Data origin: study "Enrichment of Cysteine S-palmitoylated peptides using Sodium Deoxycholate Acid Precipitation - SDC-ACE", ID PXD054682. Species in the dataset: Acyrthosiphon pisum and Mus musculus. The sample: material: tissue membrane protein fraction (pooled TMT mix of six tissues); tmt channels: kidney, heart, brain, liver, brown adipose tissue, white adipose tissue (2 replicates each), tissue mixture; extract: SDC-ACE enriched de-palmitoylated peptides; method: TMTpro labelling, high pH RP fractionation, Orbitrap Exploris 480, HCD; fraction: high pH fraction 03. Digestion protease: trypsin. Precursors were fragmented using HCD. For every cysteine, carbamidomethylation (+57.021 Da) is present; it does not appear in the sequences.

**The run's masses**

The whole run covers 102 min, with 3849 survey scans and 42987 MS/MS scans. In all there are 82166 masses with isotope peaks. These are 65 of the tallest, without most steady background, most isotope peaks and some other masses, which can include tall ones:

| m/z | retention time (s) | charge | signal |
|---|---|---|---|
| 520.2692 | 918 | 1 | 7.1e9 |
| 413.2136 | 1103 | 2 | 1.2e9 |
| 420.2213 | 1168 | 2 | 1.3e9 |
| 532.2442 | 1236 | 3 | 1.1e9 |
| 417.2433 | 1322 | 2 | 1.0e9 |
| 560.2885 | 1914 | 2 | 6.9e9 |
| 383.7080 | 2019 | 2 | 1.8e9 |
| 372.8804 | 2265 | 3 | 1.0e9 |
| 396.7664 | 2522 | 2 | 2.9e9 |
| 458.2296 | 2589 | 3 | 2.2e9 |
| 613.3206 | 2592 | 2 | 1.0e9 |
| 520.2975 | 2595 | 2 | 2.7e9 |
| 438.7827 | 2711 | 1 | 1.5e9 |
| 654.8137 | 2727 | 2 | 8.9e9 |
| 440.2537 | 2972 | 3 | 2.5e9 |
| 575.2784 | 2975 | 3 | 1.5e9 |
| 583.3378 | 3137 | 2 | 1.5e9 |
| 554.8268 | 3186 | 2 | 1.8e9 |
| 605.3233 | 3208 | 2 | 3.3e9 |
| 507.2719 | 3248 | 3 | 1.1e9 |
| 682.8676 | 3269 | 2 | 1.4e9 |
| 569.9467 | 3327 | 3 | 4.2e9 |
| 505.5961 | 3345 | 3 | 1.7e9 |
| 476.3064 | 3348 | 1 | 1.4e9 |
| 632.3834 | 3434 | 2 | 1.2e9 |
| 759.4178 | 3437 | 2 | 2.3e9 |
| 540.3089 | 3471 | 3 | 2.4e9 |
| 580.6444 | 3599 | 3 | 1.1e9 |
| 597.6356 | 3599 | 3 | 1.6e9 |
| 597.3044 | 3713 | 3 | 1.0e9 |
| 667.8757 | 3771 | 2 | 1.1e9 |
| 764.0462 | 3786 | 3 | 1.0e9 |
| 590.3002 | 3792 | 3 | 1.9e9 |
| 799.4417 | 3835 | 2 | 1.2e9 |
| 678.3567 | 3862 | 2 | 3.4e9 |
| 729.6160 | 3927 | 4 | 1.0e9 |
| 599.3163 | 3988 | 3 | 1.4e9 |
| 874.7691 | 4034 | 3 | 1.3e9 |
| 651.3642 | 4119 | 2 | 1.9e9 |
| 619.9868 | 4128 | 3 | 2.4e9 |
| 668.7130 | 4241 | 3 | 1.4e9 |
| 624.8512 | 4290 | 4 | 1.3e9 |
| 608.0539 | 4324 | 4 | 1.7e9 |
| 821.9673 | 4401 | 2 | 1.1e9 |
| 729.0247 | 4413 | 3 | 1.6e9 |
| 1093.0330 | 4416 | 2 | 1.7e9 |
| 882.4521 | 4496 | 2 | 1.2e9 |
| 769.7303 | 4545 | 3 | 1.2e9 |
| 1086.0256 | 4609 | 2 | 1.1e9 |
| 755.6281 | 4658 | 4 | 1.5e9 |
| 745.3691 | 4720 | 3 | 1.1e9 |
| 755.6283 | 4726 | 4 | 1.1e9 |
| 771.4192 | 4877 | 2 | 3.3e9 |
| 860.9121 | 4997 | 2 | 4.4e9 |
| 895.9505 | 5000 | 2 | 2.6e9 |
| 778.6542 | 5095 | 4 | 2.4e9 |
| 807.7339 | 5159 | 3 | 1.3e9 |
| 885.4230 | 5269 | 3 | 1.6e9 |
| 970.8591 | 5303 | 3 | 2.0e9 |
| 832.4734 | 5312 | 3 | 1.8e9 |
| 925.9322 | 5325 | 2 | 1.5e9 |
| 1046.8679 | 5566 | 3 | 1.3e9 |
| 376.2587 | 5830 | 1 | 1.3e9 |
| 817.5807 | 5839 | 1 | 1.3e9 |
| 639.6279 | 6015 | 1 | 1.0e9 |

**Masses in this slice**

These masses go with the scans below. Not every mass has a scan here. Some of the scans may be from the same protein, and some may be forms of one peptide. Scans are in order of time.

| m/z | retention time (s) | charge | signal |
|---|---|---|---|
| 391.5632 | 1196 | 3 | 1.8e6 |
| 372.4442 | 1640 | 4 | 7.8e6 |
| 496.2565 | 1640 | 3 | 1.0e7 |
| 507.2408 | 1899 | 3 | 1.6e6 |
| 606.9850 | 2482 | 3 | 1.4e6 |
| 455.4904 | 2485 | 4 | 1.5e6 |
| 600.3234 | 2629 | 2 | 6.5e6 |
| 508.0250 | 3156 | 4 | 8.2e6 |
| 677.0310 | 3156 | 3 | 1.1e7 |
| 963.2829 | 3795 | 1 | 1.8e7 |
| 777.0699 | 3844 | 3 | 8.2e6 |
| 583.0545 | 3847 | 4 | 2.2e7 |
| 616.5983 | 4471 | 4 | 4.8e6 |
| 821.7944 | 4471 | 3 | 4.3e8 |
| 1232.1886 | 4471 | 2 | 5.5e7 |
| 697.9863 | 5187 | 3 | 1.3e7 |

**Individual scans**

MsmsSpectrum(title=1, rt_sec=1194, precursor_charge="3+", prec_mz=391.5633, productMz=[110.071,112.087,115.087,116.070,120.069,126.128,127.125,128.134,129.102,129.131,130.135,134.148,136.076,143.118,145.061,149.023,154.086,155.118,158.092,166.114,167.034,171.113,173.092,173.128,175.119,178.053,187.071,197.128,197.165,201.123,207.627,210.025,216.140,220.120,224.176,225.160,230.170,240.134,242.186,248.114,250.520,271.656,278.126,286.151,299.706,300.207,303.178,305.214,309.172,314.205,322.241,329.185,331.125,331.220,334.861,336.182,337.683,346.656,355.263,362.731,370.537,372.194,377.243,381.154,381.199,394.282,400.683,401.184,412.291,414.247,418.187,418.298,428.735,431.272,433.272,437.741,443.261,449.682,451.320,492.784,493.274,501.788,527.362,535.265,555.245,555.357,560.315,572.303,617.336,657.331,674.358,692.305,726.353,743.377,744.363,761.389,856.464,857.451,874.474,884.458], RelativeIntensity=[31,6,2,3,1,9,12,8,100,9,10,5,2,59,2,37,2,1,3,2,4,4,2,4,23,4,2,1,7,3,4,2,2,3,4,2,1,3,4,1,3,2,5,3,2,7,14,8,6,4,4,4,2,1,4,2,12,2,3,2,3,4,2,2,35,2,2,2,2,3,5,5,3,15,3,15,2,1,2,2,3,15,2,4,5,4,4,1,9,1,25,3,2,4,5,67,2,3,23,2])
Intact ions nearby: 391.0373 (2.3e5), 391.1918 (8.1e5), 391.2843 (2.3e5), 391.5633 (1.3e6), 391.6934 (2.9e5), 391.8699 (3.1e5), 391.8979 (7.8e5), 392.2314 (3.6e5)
Call: GLKLSGGEKQR
Assignment confidence: secure
Could also be: none
Source protein: ATP-binding cassette sub-family B member 6 (Abcb6, Q9DC29) (or a close relative)
Explained peaks:
175.119 → y1 +R
303.178 → y2 +Q
431.272 → y3 +K
216.140 → y3++
560.315 → y4 +E
617.336 → y5 +G
309.172 → y5++
674.358 → y6 +G
337.683 → y6++
761.389 → y7 +S
381.199 → y7++
874.474 → y8 +L
437.741 → y8++
501.788 → y9++ +K
334.861 → y9+++
171.113 → b2 +GL
412.291 → b4 +KL
158.092 → y1-NH3
286.151 → y2-NH3
414.247 → y3-NH3
207.627 → y3-NH3++
271.656 → y4-H2O++
657.331 → y6-NH3
743.377 → y7-H2O
744.363 → y7-NH3
372.194 → y7-H2O++
856.464 → y8-H2O
857.451 → y8-NH3
428.735 → y8-H2O++
492.784 → y9-H2O++
493.274 → y9-NH3++
394.282 → b4-H2O
143.118 → a2
145.061 → int(SG)
173.128 → int(LS-CO)
187.071 → int(GE)
201.123 → int(LS)
242.186 → int(LK)
331.125 → int(SGGE)
112.087 → R-NH3 immonium

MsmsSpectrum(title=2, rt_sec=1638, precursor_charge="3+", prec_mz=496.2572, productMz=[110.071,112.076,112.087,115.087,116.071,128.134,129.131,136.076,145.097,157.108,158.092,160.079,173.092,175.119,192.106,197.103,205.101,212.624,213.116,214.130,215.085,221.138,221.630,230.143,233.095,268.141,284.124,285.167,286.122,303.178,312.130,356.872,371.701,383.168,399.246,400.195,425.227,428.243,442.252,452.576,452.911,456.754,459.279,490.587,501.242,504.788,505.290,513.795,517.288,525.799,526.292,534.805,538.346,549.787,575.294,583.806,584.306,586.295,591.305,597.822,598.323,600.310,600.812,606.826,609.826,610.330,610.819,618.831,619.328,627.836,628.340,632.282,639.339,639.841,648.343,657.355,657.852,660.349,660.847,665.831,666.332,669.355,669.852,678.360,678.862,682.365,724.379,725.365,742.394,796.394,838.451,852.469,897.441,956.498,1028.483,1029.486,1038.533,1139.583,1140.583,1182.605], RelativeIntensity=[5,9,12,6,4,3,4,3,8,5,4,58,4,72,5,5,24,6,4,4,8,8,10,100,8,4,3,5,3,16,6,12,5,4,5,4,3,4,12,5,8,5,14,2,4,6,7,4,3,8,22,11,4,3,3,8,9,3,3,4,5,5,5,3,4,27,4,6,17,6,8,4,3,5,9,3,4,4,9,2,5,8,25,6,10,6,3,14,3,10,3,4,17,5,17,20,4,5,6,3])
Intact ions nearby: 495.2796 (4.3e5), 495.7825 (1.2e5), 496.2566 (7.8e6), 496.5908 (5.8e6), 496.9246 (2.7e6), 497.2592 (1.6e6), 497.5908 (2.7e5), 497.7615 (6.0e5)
Call: MTADGRLPADQRR
Assignment confidence: secure
Could also be: none
Source protein: Mitochondrial 2-oxoglutarate/malate carrier protein (Slc25a11, Q9CR62)
Explained peaks:
175.119 → y1 +R
459.279 → y3 +QR
230.143 → y3++
742.394 → y6 +PAD
371.701 → y6++
428.243 → y7++ +L
534.805 → y9++ +GR
627.836 → y11++ +AD
678.360 → y12++ +T
452.576 → y12+++
233.095 → b2 +MT
632.282 → b6
1028.483 → b10
157.108 → y1-H2O
158.092 → y1-NH3
442.252 → y3-NH3
221.630 → y3-NH3++
724.379 → y6-H2O
725.365 → y6-NH3
838.451 → y7-NH3
525.799 → y9-H2O++
526.292 → y9-NH3++
583.806 → y10-NH3++
618.831 → y11-H2O++
619.328 → y11-NH3++
669.355 → y12-H2O++
669.852 → y12-NH3++
215.085 → b2-H2O
286.122 → b3-H2O
205.101 → a2
145.097 → int(TA-CO)
173.092 → int(TA)
214.130 → int(GR)
284.124 → int(PAD)
285.167 → int(QR)
400.195 → int(DQR)
112.087 → R-NH3 immonium
452.911 → y12+++ isotope
584.306 → y10-NH3++ isotope
628.340 → y11++ isotope
1029.486 → b10 isotope

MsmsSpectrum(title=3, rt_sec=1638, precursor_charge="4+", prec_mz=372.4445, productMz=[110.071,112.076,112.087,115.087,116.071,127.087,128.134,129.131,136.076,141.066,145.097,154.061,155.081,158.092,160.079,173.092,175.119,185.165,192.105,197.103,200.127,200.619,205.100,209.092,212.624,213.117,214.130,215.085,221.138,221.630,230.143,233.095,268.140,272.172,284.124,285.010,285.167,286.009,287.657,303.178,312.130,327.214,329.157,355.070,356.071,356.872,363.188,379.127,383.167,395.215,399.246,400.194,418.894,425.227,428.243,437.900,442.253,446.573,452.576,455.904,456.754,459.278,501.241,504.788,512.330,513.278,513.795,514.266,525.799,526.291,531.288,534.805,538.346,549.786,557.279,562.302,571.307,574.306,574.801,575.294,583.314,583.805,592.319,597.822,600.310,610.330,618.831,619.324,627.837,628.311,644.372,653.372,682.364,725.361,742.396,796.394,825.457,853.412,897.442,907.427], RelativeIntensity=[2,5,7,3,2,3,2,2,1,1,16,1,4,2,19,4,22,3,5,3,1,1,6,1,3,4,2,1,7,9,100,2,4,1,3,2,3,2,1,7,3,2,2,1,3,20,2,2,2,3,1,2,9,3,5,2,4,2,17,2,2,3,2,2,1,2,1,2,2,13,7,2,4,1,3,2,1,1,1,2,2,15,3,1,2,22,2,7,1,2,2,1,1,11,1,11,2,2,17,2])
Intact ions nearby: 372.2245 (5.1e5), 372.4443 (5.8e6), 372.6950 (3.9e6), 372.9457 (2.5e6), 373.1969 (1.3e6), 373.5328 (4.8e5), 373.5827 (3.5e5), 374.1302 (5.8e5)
The same neutral mass as scan 2, in a different charge state and at about the same time. The peaks in common include scan 2's y1, y3, y3++, y6, y7++, y9++, y11++ and y12+++.
Call: MTADGRLPADQRR
Assignment confidence: secure
Could also be: none
Source protein: Mitochondrial 2-oxoglutarate/malate carrier protein (Slc25a11, Q9CR62)
Explained peaks:
175.119 → y1 +R
459.278 → y3 +QR
230.143 → y3++
574.306 → y4 +D
287.657 → y4++
192.105 → y4+++
742.396 → y6 +PA
428.243 → y7++ +L
534.805 → y9++ +GR
356.872 → y9+++
592.319 → y10++ +D
395.215 → y10+++
627.837 → y11++ +A
418.894 → y11+++
452.576 → y12+++ +T
233.095 → b2 +MT
158.092 → y1-NH3
442.253 → y3-NH3
221.630 → y3-NH3++
557.279 → y4-NH3
628.311 → y5-NH3
363.188 → y6-NH3++
525.799 → y9-H2O++
526.291 → y9-NH3++
583.314 → y10-H2O++
583.805 → y10-NH3++
618.831 → y11-H2O++
619.324 → y11-NH3++
215.085 → b2-H2O
205.100 → a2
145.097 → int(TA-CO)
155.081 → int(TA-H2O)
173.092 → int(TA)
214.130 → int(GR)
284.124 → int(PAD)
285.167 → int(QR)
327.214 → int(GRL)
329.157 → int(DGR)
400.194 → int(DQR)
112.087 → R-NH3 immonium

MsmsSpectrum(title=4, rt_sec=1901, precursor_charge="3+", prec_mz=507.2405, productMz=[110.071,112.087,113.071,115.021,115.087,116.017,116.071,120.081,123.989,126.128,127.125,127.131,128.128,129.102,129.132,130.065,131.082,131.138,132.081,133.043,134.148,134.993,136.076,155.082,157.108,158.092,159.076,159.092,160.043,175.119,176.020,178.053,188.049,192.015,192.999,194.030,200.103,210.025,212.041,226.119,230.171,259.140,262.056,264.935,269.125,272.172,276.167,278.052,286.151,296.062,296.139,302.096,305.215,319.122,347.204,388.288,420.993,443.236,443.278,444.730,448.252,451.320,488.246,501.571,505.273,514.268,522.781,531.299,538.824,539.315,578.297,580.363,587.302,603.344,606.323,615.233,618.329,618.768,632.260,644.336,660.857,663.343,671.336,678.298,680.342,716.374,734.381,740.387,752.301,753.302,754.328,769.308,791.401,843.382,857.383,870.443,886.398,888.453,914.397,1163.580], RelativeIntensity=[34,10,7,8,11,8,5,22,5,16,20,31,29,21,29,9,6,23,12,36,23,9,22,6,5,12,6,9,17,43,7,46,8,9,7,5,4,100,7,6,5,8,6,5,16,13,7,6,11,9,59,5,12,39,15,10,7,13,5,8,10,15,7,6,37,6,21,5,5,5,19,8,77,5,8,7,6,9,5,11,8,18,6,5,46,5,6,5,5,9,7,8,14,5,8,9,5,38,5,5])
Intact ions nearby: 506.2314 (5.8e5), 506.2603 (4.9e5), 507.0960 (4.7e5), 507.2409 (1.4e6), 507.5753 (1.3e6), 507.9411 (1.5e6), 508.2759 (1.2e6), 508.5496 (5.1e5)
Call: CWERPGAGTGTATR
Assignment confidence: secure
Could also be: none
Source protein: E3 ubiquitin-protein ligase TRIM7 (Trim7, Q923T7)
Explained peaks:
175.119 → y1 +R
276.167 → y2 +T
347.204 → y3 +A
448.252 → y4 +T
505.273 → y5 +G
606.323 → y6 +T
663.343 → y7 +G
734.381 → y8 +A
791.401 → y9 +G
888.453 → y10 +P
444.730 → y10++
522.781 → y11++ +R
587.302 → y12++ +E
680.342 → y13++ +W
632.260 → b4
914.397 → b8
157.108 → y1-H2O
158.092 → y1-NH3
259.140 → y2-NH3
488.246 → y5-NH3
716.374 → y8-H2O
870.443 → y10-H2O
514.268 → y11-NH3++
578.297 → y12-H2O++
671.336 → y13-H2O++
615.233 → b4-NH3
769.308 → b6-NH3
133.043 → a1
319.122 → a2
886.398 → a8
226.119 → int(PGA)
112.087 → R-NH3 immonium
159.092 → W immonium

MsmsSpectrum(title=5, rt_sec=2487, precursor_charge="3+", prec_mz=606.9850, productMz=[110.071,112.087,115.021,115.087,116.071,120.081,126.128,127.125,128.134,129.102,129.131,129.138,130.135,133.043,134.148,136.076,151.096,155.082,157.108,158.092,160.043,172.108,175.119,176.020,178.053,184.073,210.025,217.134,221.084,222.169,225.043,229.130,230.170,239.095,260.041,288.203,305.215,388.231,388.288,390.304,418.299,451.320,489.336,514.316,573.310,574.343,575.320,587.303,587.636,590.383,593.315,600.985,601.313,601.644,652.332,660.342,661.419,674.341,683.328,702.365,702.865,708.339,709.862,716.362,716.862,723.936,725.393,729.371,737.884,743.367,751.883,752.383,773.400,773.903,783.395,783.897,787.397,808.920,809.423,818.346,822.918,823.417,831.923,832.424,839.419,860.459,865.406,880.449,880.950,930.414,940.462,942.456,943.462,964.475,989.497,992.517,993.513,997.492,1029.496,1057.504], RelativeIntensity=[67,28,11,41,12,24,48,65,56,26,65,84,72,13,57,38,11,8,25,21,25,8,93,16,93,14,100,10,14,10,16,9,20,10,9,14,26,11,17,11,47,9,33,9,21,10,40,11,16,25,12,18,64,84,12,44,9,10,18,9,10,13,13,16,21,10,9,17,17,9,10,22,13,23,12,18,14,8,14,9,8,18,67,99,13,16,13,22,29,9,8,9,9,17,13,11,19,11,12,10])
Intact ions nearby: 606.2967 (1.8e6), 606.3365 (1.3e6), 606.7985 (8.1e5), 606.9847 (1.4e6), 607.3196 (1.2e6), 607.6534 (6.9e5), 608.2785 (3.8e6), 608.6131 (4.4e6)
Call: RPFLCRESLSGQAAAR
Assignment confidence: secure
Could also be: none
Source protein: Cytochrome b-c1 complex subunit Rieske, mitochondrial (Uqcrfs1, Q9CR68)
Explained peaks:
175.119 → y1 +R
388.231 → y4 +AAA
573.310 → y6 +GQ
660.342 → y7 +S
860.459 → y9 +SL
989.497 → y10 +E
709.862 → y13++ +LCR
783.395 → y14++ +F
831.923 → y15++ +P
514.316 → b4
674.341 → b5 +C
652.332 → b11++
716.362 → b12++ +Q
751.883 → b13++ +A
787.397 → b14++ +A
822.918 → b15++ +A
157.108 → y1-H2O
158.092 → y1-NH3
229.130 → y2-NH3
823.417 → y15-NH3++
942.456 → b7-NH3
1029.496 → b8-NH3
743.367 → b13-NH3++
600.985 → precursor-H2O+++
601.313 → precursor-NH3+++
112.087 → R-NH3 immonium
120.081 → F immonium
133.043 → C(cam) immonium
601.644 → precursor-NH3+++ isotope
716.862 → b12++ isotope
783.897 → y14++ isotope
832.424 → y15++ isotope
943.462 → b7-NH3 isotope

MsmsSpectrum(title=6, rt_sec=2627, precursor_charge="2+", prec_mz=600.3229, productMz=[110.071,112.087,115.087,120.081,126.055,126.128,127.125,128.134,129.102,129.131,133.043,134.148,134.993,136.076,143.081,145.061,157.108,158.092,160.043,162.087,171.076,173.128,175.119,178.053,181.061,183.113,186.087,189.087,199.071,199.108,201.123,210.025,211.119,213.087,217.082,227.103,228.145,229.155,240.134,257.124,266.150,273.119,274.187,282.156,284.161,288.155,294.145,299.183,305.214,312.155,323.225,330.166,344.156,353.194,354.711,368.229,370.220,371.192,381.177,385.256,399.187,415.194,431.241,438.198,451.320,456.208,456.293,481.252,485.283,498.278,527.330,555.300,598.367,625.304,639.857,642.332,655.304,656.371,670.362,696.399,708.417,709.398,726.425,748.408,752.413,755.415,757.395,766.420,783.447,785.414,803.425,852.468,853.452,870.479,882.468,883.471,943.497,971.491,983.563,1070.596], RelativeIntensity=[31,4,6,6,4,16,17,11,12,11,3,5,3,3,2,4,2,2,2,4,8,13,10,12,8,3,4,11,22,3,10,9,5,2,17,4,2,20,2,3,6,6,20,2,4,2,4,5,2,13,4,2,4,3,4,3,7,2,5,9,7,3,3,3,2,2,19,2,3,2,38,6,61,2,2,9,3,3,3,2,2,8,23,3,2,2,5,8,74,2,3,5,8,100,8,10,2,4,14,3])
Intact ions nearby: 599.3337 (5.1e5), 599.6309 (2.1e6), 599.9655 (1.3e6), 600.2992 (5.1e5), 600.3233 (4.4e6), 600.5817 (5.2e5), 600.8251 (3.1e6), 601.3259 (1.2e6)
Call: ESLSGQAAARPL
Assignment confidence: secure
Could also be: none
Source protein: Cytochrome b-c1 complex subunit Rieske, mitochondrial (Uqcrfs1, Q9CR68)
Explained peaks:
229.155 → y2 +PL
385.256 → y3 +R
456.293 → y4 +A
527.330 → y5 +A
598.367 → y6 +A
726.425 → y7 +Q
783.447 → y8 +G
870.479 → y9 +S
983.563 → y10 +L
1070.596 → y11 +S
217.082 → b2 +ES
330.166 → b3 +L
971.491 → b10
368.229 → y3-NH3
709.398 → y7-NH3
766.420 → y8-NH3
852.468 → y9-H2O
853.452 → y9-NH3
199.071 → b2-H2O
312.155 → b3-H2O
399.187 → b4-H2O
456.208 → b5-H2O
655.304 → b7-H2O
189.087 → a2
943.497 → a10
115.087 → int(AA-CO)
143.081 → int(AA)
145.061 → int(SG)
158.092 → int(GQ-CO)
173.128 → int(SL-CO)
183.113 → int(SL-H2O)
186.087 → int(GQ)
201.123 → int(SL)
228.145 → int(AR)
257.124 → int(GQA)
273.119 → int(SGQ)
288.155 → int(SLS)
299.183 → int(AAR)
344.156 → int(SGQA)
370.220 → int(AAAR)
112.087 → R-NH3 immonium

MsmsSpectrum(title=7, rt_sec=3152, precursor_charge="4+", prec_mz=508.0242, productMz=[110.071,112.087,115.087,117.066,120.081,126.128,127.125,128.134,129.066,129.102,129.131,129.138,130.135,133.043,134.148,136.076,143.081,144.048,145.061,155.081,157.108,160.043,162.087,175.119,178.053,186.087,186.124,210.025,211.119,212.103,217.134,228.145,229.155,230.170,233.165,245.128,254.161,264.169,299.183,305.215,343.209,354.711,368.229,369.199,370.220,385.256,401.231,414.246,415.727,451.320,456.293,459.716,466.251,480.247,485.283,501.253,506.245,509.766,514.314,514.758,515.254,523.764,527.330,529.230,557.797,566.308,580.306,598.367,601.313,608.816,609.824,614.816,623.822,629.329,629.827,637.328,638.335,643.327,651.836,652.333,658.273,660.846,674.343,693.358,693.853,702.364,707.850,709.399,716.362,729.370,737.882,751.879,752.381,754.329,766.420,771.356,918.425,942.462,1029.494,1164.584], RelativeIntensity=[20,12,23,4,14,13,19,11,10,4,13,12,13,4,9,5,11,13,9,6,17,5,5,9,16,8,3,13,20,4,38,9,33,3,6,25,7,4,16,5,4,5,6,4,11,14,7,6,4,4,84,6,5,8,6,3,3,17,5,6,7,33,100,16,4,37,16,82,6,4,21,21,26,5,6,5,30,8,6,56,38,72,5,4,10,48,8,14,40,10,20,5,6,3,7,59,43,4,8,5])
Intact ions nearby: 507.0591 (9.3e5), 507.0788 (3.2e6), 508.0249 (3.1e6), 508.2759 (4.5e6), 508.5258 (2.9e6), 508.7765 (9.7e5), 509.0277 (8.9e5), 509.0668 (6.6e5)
Compared with scan 5, the neutral mass is about 210.13 Da heavier. Shared peaks include scan 5's b4, b5, b11++, b12++ and b13++. Shifted by that mass: scan 5's y1 to 385.256 (y3 here), y4 to 598.367 (y6 here).
Call: RPFLCRESLSGQAAARPL
Assignment confidence: secure
Could also be: none
Source protein: Cytochrome b-c1 complex subunit Rieske, mitochondrial (Uqcrfs1, Q9CR68)
Explained peaks:
229.155 → y2 +PL
385.256 → y3 +R
456.293 → y4 +A
527.330 → y5 +A
264.169 → y5++
598.367 → y6 +A
254.161 → b2 +RP
401.231 → b3 +F
514.314 → b4 +L
674.343 → b5 +C
415.727 → b6++ +R
480.247 → b7++ +E
523.764 → b8++ +S
580.306 → b9++ +L
623.822 → b10++ +S
652.333 → b11++ +G
716.362 → b12++ +Q
751.879 → b13++ +A
368.229 → y3-NH3
709.399 → y7-NH3
766.420 → y8-NH3
942.462 → b7-NH3
1029.494 → b8-NH3
514.758 → b8-H2O++
515.254 → b8-NH3++
614.816 → b10-H2O++
643.327 → b11-H2O++
707.850 → b12-NH3++
115.087 → int(AA-CO)
117.066 → int(SG-CO)
143.081 → int(AA)
145.061 → int(SG)
186.087 → int(GQ)
217.134 → int(PF-CO)
228.145 → int(AR)
245.128 → int(PF)
299.183 → int(AAR)
370.220 → int(AAAR)
112.087 → R-NH3 immonium
120.081 → F immonium
133.043 → C(cam) immonium
752.381 → b13++ isotope

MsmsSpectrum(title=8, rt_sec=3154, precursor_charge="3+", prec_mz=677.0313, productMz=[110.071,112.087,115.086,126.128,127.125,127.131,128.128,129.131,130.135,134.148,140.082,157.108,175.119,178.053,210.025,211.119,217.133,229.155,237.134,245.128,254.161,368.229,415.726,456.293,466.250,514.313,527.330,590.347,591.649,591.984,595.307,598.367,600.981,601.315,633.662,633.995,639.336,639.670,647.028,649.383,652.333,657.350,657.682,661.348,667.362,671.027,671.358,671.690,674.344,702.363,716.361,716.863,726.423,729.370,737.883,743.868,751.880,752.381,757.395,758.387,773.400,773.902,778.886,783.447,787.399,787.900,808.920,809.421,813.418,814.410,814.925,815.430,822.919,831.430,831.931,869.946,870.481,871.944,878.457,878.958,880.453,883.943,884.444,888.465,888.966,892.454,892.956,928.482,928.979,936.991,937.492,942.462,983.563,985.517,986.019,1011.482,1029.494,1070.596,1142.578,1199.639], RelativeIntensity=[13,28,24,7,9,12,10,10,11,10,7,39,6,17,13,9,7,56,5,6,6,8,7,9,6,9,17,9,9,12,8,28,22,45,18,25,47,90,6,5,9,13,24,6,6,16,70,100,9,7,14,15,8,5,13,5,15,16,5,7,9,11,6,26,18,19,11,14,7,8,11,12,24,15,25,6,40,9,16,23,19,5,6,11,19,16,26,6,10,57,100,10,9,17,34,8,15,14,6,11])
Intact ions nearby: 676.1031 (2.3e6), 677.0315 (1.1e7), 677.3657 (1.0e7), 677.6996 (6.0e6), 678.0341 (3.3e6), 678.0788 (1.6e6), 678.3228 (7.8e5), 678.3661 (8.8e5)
The same neutral mass as scan 7, at another charge and at about the same time. The peaks in common include that scan's b6++, b11++, b12++, b13++, y2, y4, y5 and y6.
Call: RPFLCRESLSGQAAARPL
Assignment confidence: secure
Could also be: none
Source protein: Cytochrome b-c1 complex subunit Rieske, mitochondrial (Uqcrfs1, Q9CR68)
Explained peaks:
229.155 → y2 +PL
456.293 → y4 +AR
527.330 → y5 +A
598.367 → y6 +A
726.423 → y7 +Q
783.447 → y8 +G
870.481 → y9 +S
983.563 → y10 +L
1070.596 → y11 +S
1199.639 → y12 +E
758.387 → y14++ +CR
814.925 → y15++ +L
888.465 → y16++ +F
936.991 → y17++ +P
254.161 → b2 +RP
514.313 → b4 +FL
674.344 → b5 +C
415.726 → b6++ +R
652.333 → b11++
716.361 → b12++ +Q
751.880 → b13++ +A
787.399 → b14++ +A
822.919 → b15++ +A
368.229 → y3-NH3
928.482 → y17-NH3++
237.134 → b2-NH3
813.418 → b6-NH3
942.462 → b7-NH3
1029.494 → b8-NH3
1142.578 → b9-NH3
778.886 → b14-NH3++
814.410 → b15-NH3++
892.454 → b16-NH3++
671.027 → precursor-H2O+++
671.358 → precursor-NH3+++
112.087 → R-NH3 immonium
671.690 → precursor-NH3+++ isotope
716.863 → b12++ isotope
752.381 → b13++ isotope
787.900 → b14++ isotope
815.430 → y15++ isotope
888.966 → y16++ isotope
892.956 → b16-NH3++ isotope
928.979 → y17-NH3++ isotope
937.492 → y17++ isotope

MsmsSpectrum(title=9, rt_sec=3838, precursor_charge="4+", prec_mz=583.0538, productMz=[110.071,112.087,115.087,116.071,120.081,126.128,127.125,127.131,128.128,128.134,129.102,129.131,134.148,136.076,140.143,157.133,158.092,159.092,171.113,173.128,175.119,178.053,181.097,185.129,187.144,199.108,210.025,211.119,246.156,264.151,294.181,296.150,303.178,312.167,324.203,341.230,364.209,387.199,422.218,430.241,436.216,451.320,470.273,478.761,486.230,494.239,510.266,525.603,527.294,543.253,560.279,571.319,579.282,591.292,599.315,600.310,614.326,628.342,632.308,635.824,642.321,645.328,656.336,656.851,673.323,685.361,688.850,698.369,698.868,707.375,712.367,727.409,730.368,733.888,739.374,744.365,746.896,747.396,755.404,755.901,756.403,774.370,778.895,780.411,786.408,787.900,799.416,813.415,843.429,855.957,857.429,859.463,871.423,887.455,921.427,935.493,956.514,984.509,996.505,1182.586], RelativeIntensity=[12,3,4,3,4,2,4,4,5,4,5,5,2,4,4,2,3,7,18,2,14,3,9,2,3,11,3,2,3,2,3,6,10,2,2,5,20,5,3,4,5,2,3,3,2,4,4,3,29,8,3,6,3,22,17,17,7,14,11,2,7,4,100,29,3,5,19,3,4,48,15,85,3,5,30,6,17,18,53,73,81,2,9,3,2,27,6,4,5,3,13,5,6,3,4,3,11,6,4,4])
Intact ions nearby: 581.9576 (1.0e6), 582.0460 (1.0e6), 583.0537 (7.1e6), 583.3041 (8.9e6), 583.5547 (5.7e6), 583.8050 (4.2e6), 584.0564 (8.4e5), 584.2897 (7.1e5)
Call: IAREEGVPTLWRGCIPTM[Oxidation]AR
Assignment confidence: secure
Could also be: none
Source protein: Mitochondrial 2-oxoglutarate/malate carrier protein (Slc25a11, Q9CR62)
Explained peaks:
175.119 → y1 +R
246.156 → y2 +A
494.239 → y4 +TM[Oxidation]
591.292 → y5 +P
296.150 → y5++
921.427 → y8 +GCI
632.308 → y10++ +WR
688.850 → y11++ +L
739.374 → y12++ +T
787.900 → y13++ +P
525.603 → y13+++
185.129 → b2 +IA
341.230 → b3 +R
470.273 → b4 +E
599.315 → b5 +E
656.336 → b6 +G
755.404 → b7 +V
813.415 → b14++
158.092 → y1-NH3
430.241 → y4-CH4SO
527.294 → y5-CH4SO
264.151 → y5-CH4SO++
600.310 → y10-CH4SO++
656.851 → y11-CH4SO++
707.375 → y12-CH4SO++
730.368 → y12-H2O++
755.901 → y13-CH4SO++
778.895 → y13-H2O++
857.429 → y15-NH3++
324.203 → b3-NH3
935.493 → b9-H2O
157.133 → a2
571.319 → a5
628.342 → a6
727.409 → a7
486.230 → int(AREE)
112.087 → R-NH3 immonium
159.092 → W immonium
756.403 → y13-CH4SO++ isotope

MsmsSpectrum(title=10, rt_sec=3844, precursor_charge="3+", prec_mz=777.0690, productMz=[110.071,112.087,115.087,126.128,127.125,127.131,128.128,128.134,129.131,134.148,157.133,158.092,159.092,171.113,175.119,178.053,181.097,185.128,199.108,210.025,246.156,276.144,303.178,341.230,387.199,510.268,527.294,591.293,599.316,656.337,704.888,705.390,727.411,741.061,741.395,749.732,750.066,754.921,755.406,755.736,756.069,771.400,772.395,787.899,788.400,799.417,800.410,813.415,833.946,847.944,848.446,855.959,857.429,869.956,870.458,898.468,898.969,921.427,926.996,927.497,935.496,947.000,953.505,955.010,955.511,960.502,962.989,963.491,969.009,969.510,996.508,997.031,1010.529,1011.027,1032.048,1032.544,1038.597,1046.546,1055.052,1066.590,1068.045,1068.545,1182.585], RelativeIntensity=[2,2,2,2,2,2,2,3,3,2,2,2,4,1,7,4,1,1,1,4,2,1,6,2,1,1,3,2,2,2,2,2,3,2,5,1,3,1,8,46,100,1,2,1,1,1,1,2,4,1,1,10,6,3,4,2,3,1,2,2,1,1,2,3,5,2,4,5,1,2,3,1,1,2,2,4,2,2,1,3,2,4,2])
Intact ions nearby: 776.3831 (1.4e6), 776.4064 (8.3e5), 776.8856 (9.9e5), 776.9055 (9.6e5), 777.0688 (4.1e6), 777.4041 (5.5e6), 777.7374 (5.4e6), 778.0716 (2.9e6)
Same neutral mass as scan 9, at another charge and at about the same time. The peaks in common include scan 9's b6, b7, b14++, y1, y2, y5, y8 and y13++.
Call: IAREEGVPTLWRGCIPTM[Oxidation]AR
Assignment confidence: secure
Could also be: none
Source protein: Mitochondrial 2-oxoglutarate/malate carrier protein (Slc25a11, Q9CR62)
Explained peaks:
175.119 → y1 +R
246.156 → y2 +A
591.293 → y5 +PTM[Oxidation]
921.427 → y8 +GCI
787.899 → y13++
185.128 → b2 +IA
341.230 → b3 +R
599.316 → b5 +EE
656.337 → b6 +G
755.406 → b7 +V
953.505 → b9 +PT
1066.590 → b10 +L
704.888 → b12++ +WR
813.415 → b14++ +GC
869.956 → b15++ +I
969.009 → b17++ +PT
158.092 → y1-NH3
527.294 → y5-CH4SO
800.410 → y7-CH4SO
857.429 → y15-NH3++
935.496 → b9-H2O
960.502 → b17-NH3++
157.133 → a2
727.411 → a7
1038.597 → a10
755.736 → precursor-CH4SO+++
771.400 → precursor-NH3+++
112.087 → R-NH3 immonium
159.092 → W immonium
705.390 → b12++ isotope
756.069 → precursor-CH4SO+++ isotope
788.400 → y13++ isotope
870.458 → b15++ isotope
969.510 → b17++ isotope

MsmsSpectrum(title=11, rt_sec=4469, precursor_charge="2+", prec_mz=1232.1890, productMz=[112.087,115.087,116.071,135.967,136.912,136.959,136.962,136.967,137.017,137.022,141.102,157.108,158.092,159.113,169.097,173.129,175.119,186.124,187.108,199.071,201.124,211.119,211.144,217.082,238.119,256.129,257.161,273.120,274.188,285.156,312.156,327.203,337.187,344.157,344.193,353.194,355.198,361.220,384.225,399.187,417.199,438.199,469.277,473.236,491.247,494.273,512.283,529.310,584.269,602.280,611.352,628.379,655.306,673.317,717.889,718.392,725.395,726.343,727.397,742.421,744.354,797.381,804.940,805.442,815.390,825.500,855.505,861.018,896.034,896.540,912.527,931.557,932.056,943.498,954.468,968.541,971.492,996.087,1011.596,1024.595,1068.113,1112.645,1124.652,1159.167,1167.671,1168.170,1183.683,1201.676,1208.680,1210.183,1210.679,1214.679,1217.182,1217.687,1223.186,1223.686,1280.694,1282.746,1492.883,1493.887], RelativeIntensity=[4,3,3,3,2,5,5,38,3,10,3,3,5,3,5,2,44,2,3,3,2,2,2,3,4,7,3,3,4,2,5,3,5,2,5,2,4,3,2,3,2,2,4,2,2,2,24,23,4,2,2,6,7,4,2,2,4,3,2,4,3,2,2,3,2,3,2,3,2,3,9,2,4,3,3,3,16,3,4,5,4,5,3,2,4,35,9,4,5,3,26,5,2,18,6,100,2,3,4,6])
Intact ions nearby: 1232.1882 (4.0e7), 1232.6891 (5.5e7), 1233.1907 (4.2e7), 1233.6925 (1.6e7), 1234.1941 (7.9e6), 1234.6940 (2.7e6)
Compared with scan 6, this peptide measures about 1263.73 Da heavier. Recurring here: that scan's b2 and b10. Shifted by that mass: scan 6's y2 to 1492.883 (y15 here).
Call: ESLSGQAAARPLVATVGLNVPASVR
Assignment confidence: secure
Could also be: none
Source protein: Cytochrome b-c1 complex subunit Rieske, mitochondrial (Uqcrfs1, Q9CR68)
Explained peaks:
175.119 → y1 +R
274.188 → y2 +V
361.220 → y3 +S
529.310 → y5 +PA
628.379 → y6 +V
742.421 → y7 +N
855.505 → y8 +L
912.527 → y9 +G
1011.596 → y10 +V
1112.645 → y11 +T
1183.683 → y12 +A
1282.746 → y13 +V
1492.883 → y15 +PL
896.034 → y18++ +AAR
931.557 → y19++ +A
1167.671 → y24++
217.082 → b2 +ES
417.199 → b4 +LS
602.280 → b6 +GQ
673.317 → b7 +A
744.354 → b8 +A
815.390 → b9 +A
971.492 → b10 +R
1280.694 → b13 +PLV
804.940 → b17++
157.108 → y1-H2O
158.092 → y1-NH3
257.161 → y2-NH3
344.193 → y3-NH3
512.283 → y5-NH3
611.352 → y6-NH3
725.395 → y7-NH3
199.071 → b2-H2O
312.156 → b3-H2O
399.187 → b4-H2O
584.269 → b6-H2O
655.306 → b7-H2O
726.343 → b8-H2O
797.381 → b9-H2O
954.468 → b10-NH3
717.889 → b15-H2O++
943.498 → a10
1223.186 → precursor-H2O++
1223.686 → precursor-NH3++
141.102 → int(PA-CO)
159.113 → int(SV-CO)
169.097 → int(PA)
173.129 → int(SL-CO)
187.108 → int(SV)
201.124 → int(SL)
211.144 → int(PL)
238.119 → int(PAS-H2O)
256.129 → int(PAS)
273.120 → int(SGQ)
285.156 → int(GLN)
327.203 → int(LNV)
344.157 → int(SGQA)
355.198 → int(VPAS)
384.225 → int(VGLN)
112.087 → R-NH3 immonium
718.392 → b15-H2O++ isotope
805.442 → b17++ isotope
896.540 → y18++ isotope
1493.887 → y15 isotope

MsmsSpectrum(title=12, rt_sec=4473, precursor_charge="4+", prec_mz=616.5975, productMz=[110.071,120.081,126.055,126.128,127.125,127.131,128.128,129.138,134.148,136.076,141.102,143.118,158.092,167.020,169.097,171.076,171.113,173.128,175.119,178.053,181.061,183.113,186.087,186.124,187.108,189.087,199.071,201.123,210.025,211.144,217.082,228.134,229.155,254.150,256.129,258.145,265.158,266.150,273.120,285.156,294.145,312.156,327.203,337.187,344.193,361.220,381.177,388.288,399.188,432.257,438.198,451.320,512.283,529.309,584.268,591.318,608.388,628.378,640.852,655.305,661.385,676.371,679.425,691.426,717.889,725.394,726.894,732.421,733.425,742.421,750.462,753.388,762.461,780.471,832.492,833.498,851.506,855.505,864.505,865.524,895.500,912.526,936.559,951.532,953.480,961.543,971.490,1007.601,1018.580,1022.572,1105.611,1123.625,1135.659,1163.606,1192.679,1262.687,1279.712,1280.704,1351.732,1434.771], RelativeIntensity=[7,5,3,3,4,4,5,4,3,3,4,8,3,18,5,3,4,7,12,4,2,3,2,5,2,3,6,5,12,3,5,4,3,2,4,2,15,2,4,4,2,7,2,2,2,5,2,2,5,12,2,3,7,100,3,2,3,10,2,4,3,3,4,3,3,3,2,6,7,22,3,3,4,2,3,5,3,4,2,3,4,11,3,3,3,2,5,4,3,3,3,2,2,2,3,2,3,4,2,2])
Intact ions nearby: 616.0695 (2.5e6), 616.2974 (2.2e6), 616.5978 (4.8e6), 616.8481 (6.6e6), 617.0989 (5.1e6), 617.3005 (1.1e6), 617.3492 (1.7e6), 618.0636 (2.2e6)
The same neutral mass as scan 11, in a different charge state and at about the same time. The peaks in common include that scan's b13, y1, y3, y5, y6, y7, y8 and y9.
Call: ESLSGQAAARPLVATVGLNVPASVR
Assignment confidence: secure
Could also be: none
Source protein: Cytochrome b-c1 complex subunit Rieske, mitochondrial (Uqcrfs1, Q9CR68)
Explained peaks:
175.119 → y1 +R
361.220 → y3 +SV
432.257 → y4 +A
529.309 → y5 +P
265.158 → y5++
628.378 → y6 +V
742.421 → y7 +N
855.505 → y8 +L
912.526 → y9 +G
217.082 → b2 +ES
971.490 → b10
591.318 → b12++ +PL
1280.704 → b13 +V
640.852 → b13++
1351.732 → b14 +A
676.371 → b14++
726.894 → b15++ +T
158.092 → y1-NH3
344.193 → y3-NH3
512.283 → y5-NH3
725.394 → y7-NH3
895.500 → y9-NH3
851.506 → y17-H2O++
199.071 → b2-H2O
312.156 → b3-H2O
399.188 → b4-H2O
584.268 → b6-H2O
655.305 → b7-H2O
953.480 → b10-H2O
1163.606 → b12-H2O
1262.687 → b13-H2O
1434.771 → b15-H2O
717.889 → b15-H2O++
189.087 → a2
141.102 → int(PA-CO)
143.118 → int(VA-CO)
169.097 → int(PA)
171.113 → int(VA)
173.128 → int(SL-CO)
183.113 → int(SL-H2O)
186.087 → int(GQ)
187.108 → int(SV)
201.123 → int(SL)
211.144 → int(PL)
228.134 → int(LN)
256.129 → int(PAS)
258.145 → int(LSG)
273.120 → int(SGQ)
285.156 → int(GLN)
327.203 → int(LNV)

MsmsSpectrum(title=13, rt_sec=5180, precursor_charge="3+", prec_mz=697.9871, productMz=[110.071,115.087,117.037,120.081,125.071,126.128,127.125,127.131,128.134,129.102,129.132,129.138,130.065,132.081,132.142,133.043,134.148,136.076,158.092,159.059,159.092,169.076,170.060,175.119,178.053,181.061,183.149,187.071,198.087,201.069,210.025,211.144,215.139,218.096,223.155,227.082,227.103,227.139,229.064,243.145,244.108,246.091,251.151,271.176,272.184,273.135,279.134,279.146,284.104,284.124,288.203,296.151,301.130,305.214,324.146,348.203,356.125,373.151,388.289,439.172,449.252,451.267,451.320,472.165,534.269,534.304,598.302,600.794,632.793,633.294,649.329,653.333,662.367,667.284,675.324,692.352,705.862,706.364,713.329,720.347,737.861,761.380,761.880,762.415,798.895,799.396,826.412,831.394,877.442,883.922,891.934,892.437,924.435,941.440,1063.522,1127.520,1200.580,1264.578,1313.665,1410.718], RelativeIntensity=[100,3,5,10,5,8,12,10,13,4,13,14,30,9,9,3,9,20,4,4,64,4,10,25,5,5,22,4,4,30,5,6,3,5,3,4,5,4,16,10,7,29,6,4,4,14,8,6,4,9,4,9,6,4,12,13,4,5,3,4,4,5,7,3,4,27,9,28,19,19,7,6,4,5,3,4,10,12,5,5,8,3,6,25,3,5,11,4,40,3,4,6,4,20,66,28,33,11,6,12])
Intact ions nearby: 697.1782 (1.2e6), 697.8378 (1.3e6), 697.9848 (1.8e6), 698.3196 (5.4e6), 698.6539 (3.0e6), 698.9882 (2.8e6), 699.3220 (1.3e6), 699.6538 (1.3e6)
Call: MNWGEPIHWDLDM[Oxidation]YIR
Assignment confidence: secure
Could also be: none
Source protein: NADH dehydrogenase [ubiquinone] 1 beta subcomplex subunit 8, mitochondrial (Ndufb8, Q9D6J5)
Explained peaks:
175.119 → y1 +R
288.203 → y2 +I
451.267 → y3 +Y
598.302 → y4 +M[Oxidation]
713.329 → y5 +D
826.412 → y6 +L
941.440 → y7 +D
1127.520 → y8 +W
1264.578 → y9 +H
632.793 → y9++
737.861 → y11++ +PI
246.091 → b2 +MN
158.092 → y1-NH3
271.176 → y2-NH3
534.304 → y4-CH4SO
649.329 → y5-CH4SO
762.415 → y6-CH4SO
877.442 → y7-CH4SO
1063.522 → y8-CH4SO
1200.580 → y9-CH4SO
600.794 → y9-CH4SO++
1313.665 → y10-CH4SO
1410.718 → y11-CH4SO
705.862 → y11-CH4SO++
229.064 → b2-NH3
472.165 → b4-NH3
218.096 → a2
284.124 → int(GEP)
348.203 → int(PIH)
373.151 → int(WGE)
439.172 → int(HWD)
110.071 → H immonium
136.076 → Y immonium
159.092 → W immonium
633.294 → y9++ isotope
706.364 → y11-CH4SO++ isotope

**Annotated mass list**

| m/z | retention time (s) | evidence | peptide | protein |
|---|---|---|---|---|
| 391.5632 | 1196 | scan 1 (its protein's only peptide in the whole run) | GLKLSGGEKQR | Abcb6 (or a close relative) (rests on one peptide) |
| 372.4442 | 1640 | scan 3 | MTADGRLPADQRR | Slc25a11 |
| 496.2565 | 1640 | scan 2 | MTADGRLPADQRR | Slc25a11 |
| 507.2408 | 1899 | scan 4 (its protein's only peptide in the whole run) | CWERPGAGTGTATR | Trim7 (rests on one peptide) |
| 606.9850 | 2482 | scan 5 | RPFLCRESLSGQAAAR | Uqcrfs1 |
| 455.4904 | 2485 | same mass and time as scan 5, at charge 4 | RPFLCRESLSGQAAAR | Uqcrfs1 |
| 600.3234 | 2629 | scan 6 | ESLSGQAAARPL | Uqcrfs1 |
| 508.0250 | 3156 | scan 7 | RPFLCRESLSGQAAARPL | Uqcrfs1 |
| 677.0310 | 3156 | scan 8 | RPFLCRESLSGQAAARPL | Uqcrfs1 |
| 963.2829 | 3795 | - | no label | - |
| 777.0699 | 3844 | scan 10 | IAREEGVPTLWRGCIPTM[Oxidation]AR | Slc25a11 |
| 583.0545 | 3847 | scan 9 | IAREEGVPTLWRGCIPTM[Oxidation]AR | Slc25a11 |
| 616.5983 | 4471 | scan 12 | ESLSGQAAARPLVATVGLNVPASVR | Uqcrfs1 |
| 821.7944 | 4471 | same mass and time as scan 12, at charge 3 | ESLSGQAAARPLVATVGLNVPASVR | Uqcrfs1 |
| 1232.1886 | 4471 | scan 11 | ESLSGQAAARPLVATVGLNVPASVR | Uqcrfs1 |
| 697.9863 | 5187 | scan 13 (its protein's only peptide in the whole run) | MNWGEPIHWDLDM[Oxidation]YIR | Ndufb8 (rests on one peptide) |

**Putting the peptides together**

- Scans 2, 3, 9 and 10: 2 peptides of Mitochondrial 2-oxoglutarate/malate carrier protein (Slc25a11, Q9CR62). These scans cover residues 147-159 and 171-190 of its 314 residues.
- Scans 5, 6, 7, 8, 11 and 12: 4 peptides of Cytochrome b-c1 complex subunit Rieske, mitochondrial (Uqcrfs1, Q9CR68). These scans cover residues 47-77 of its 274 residues.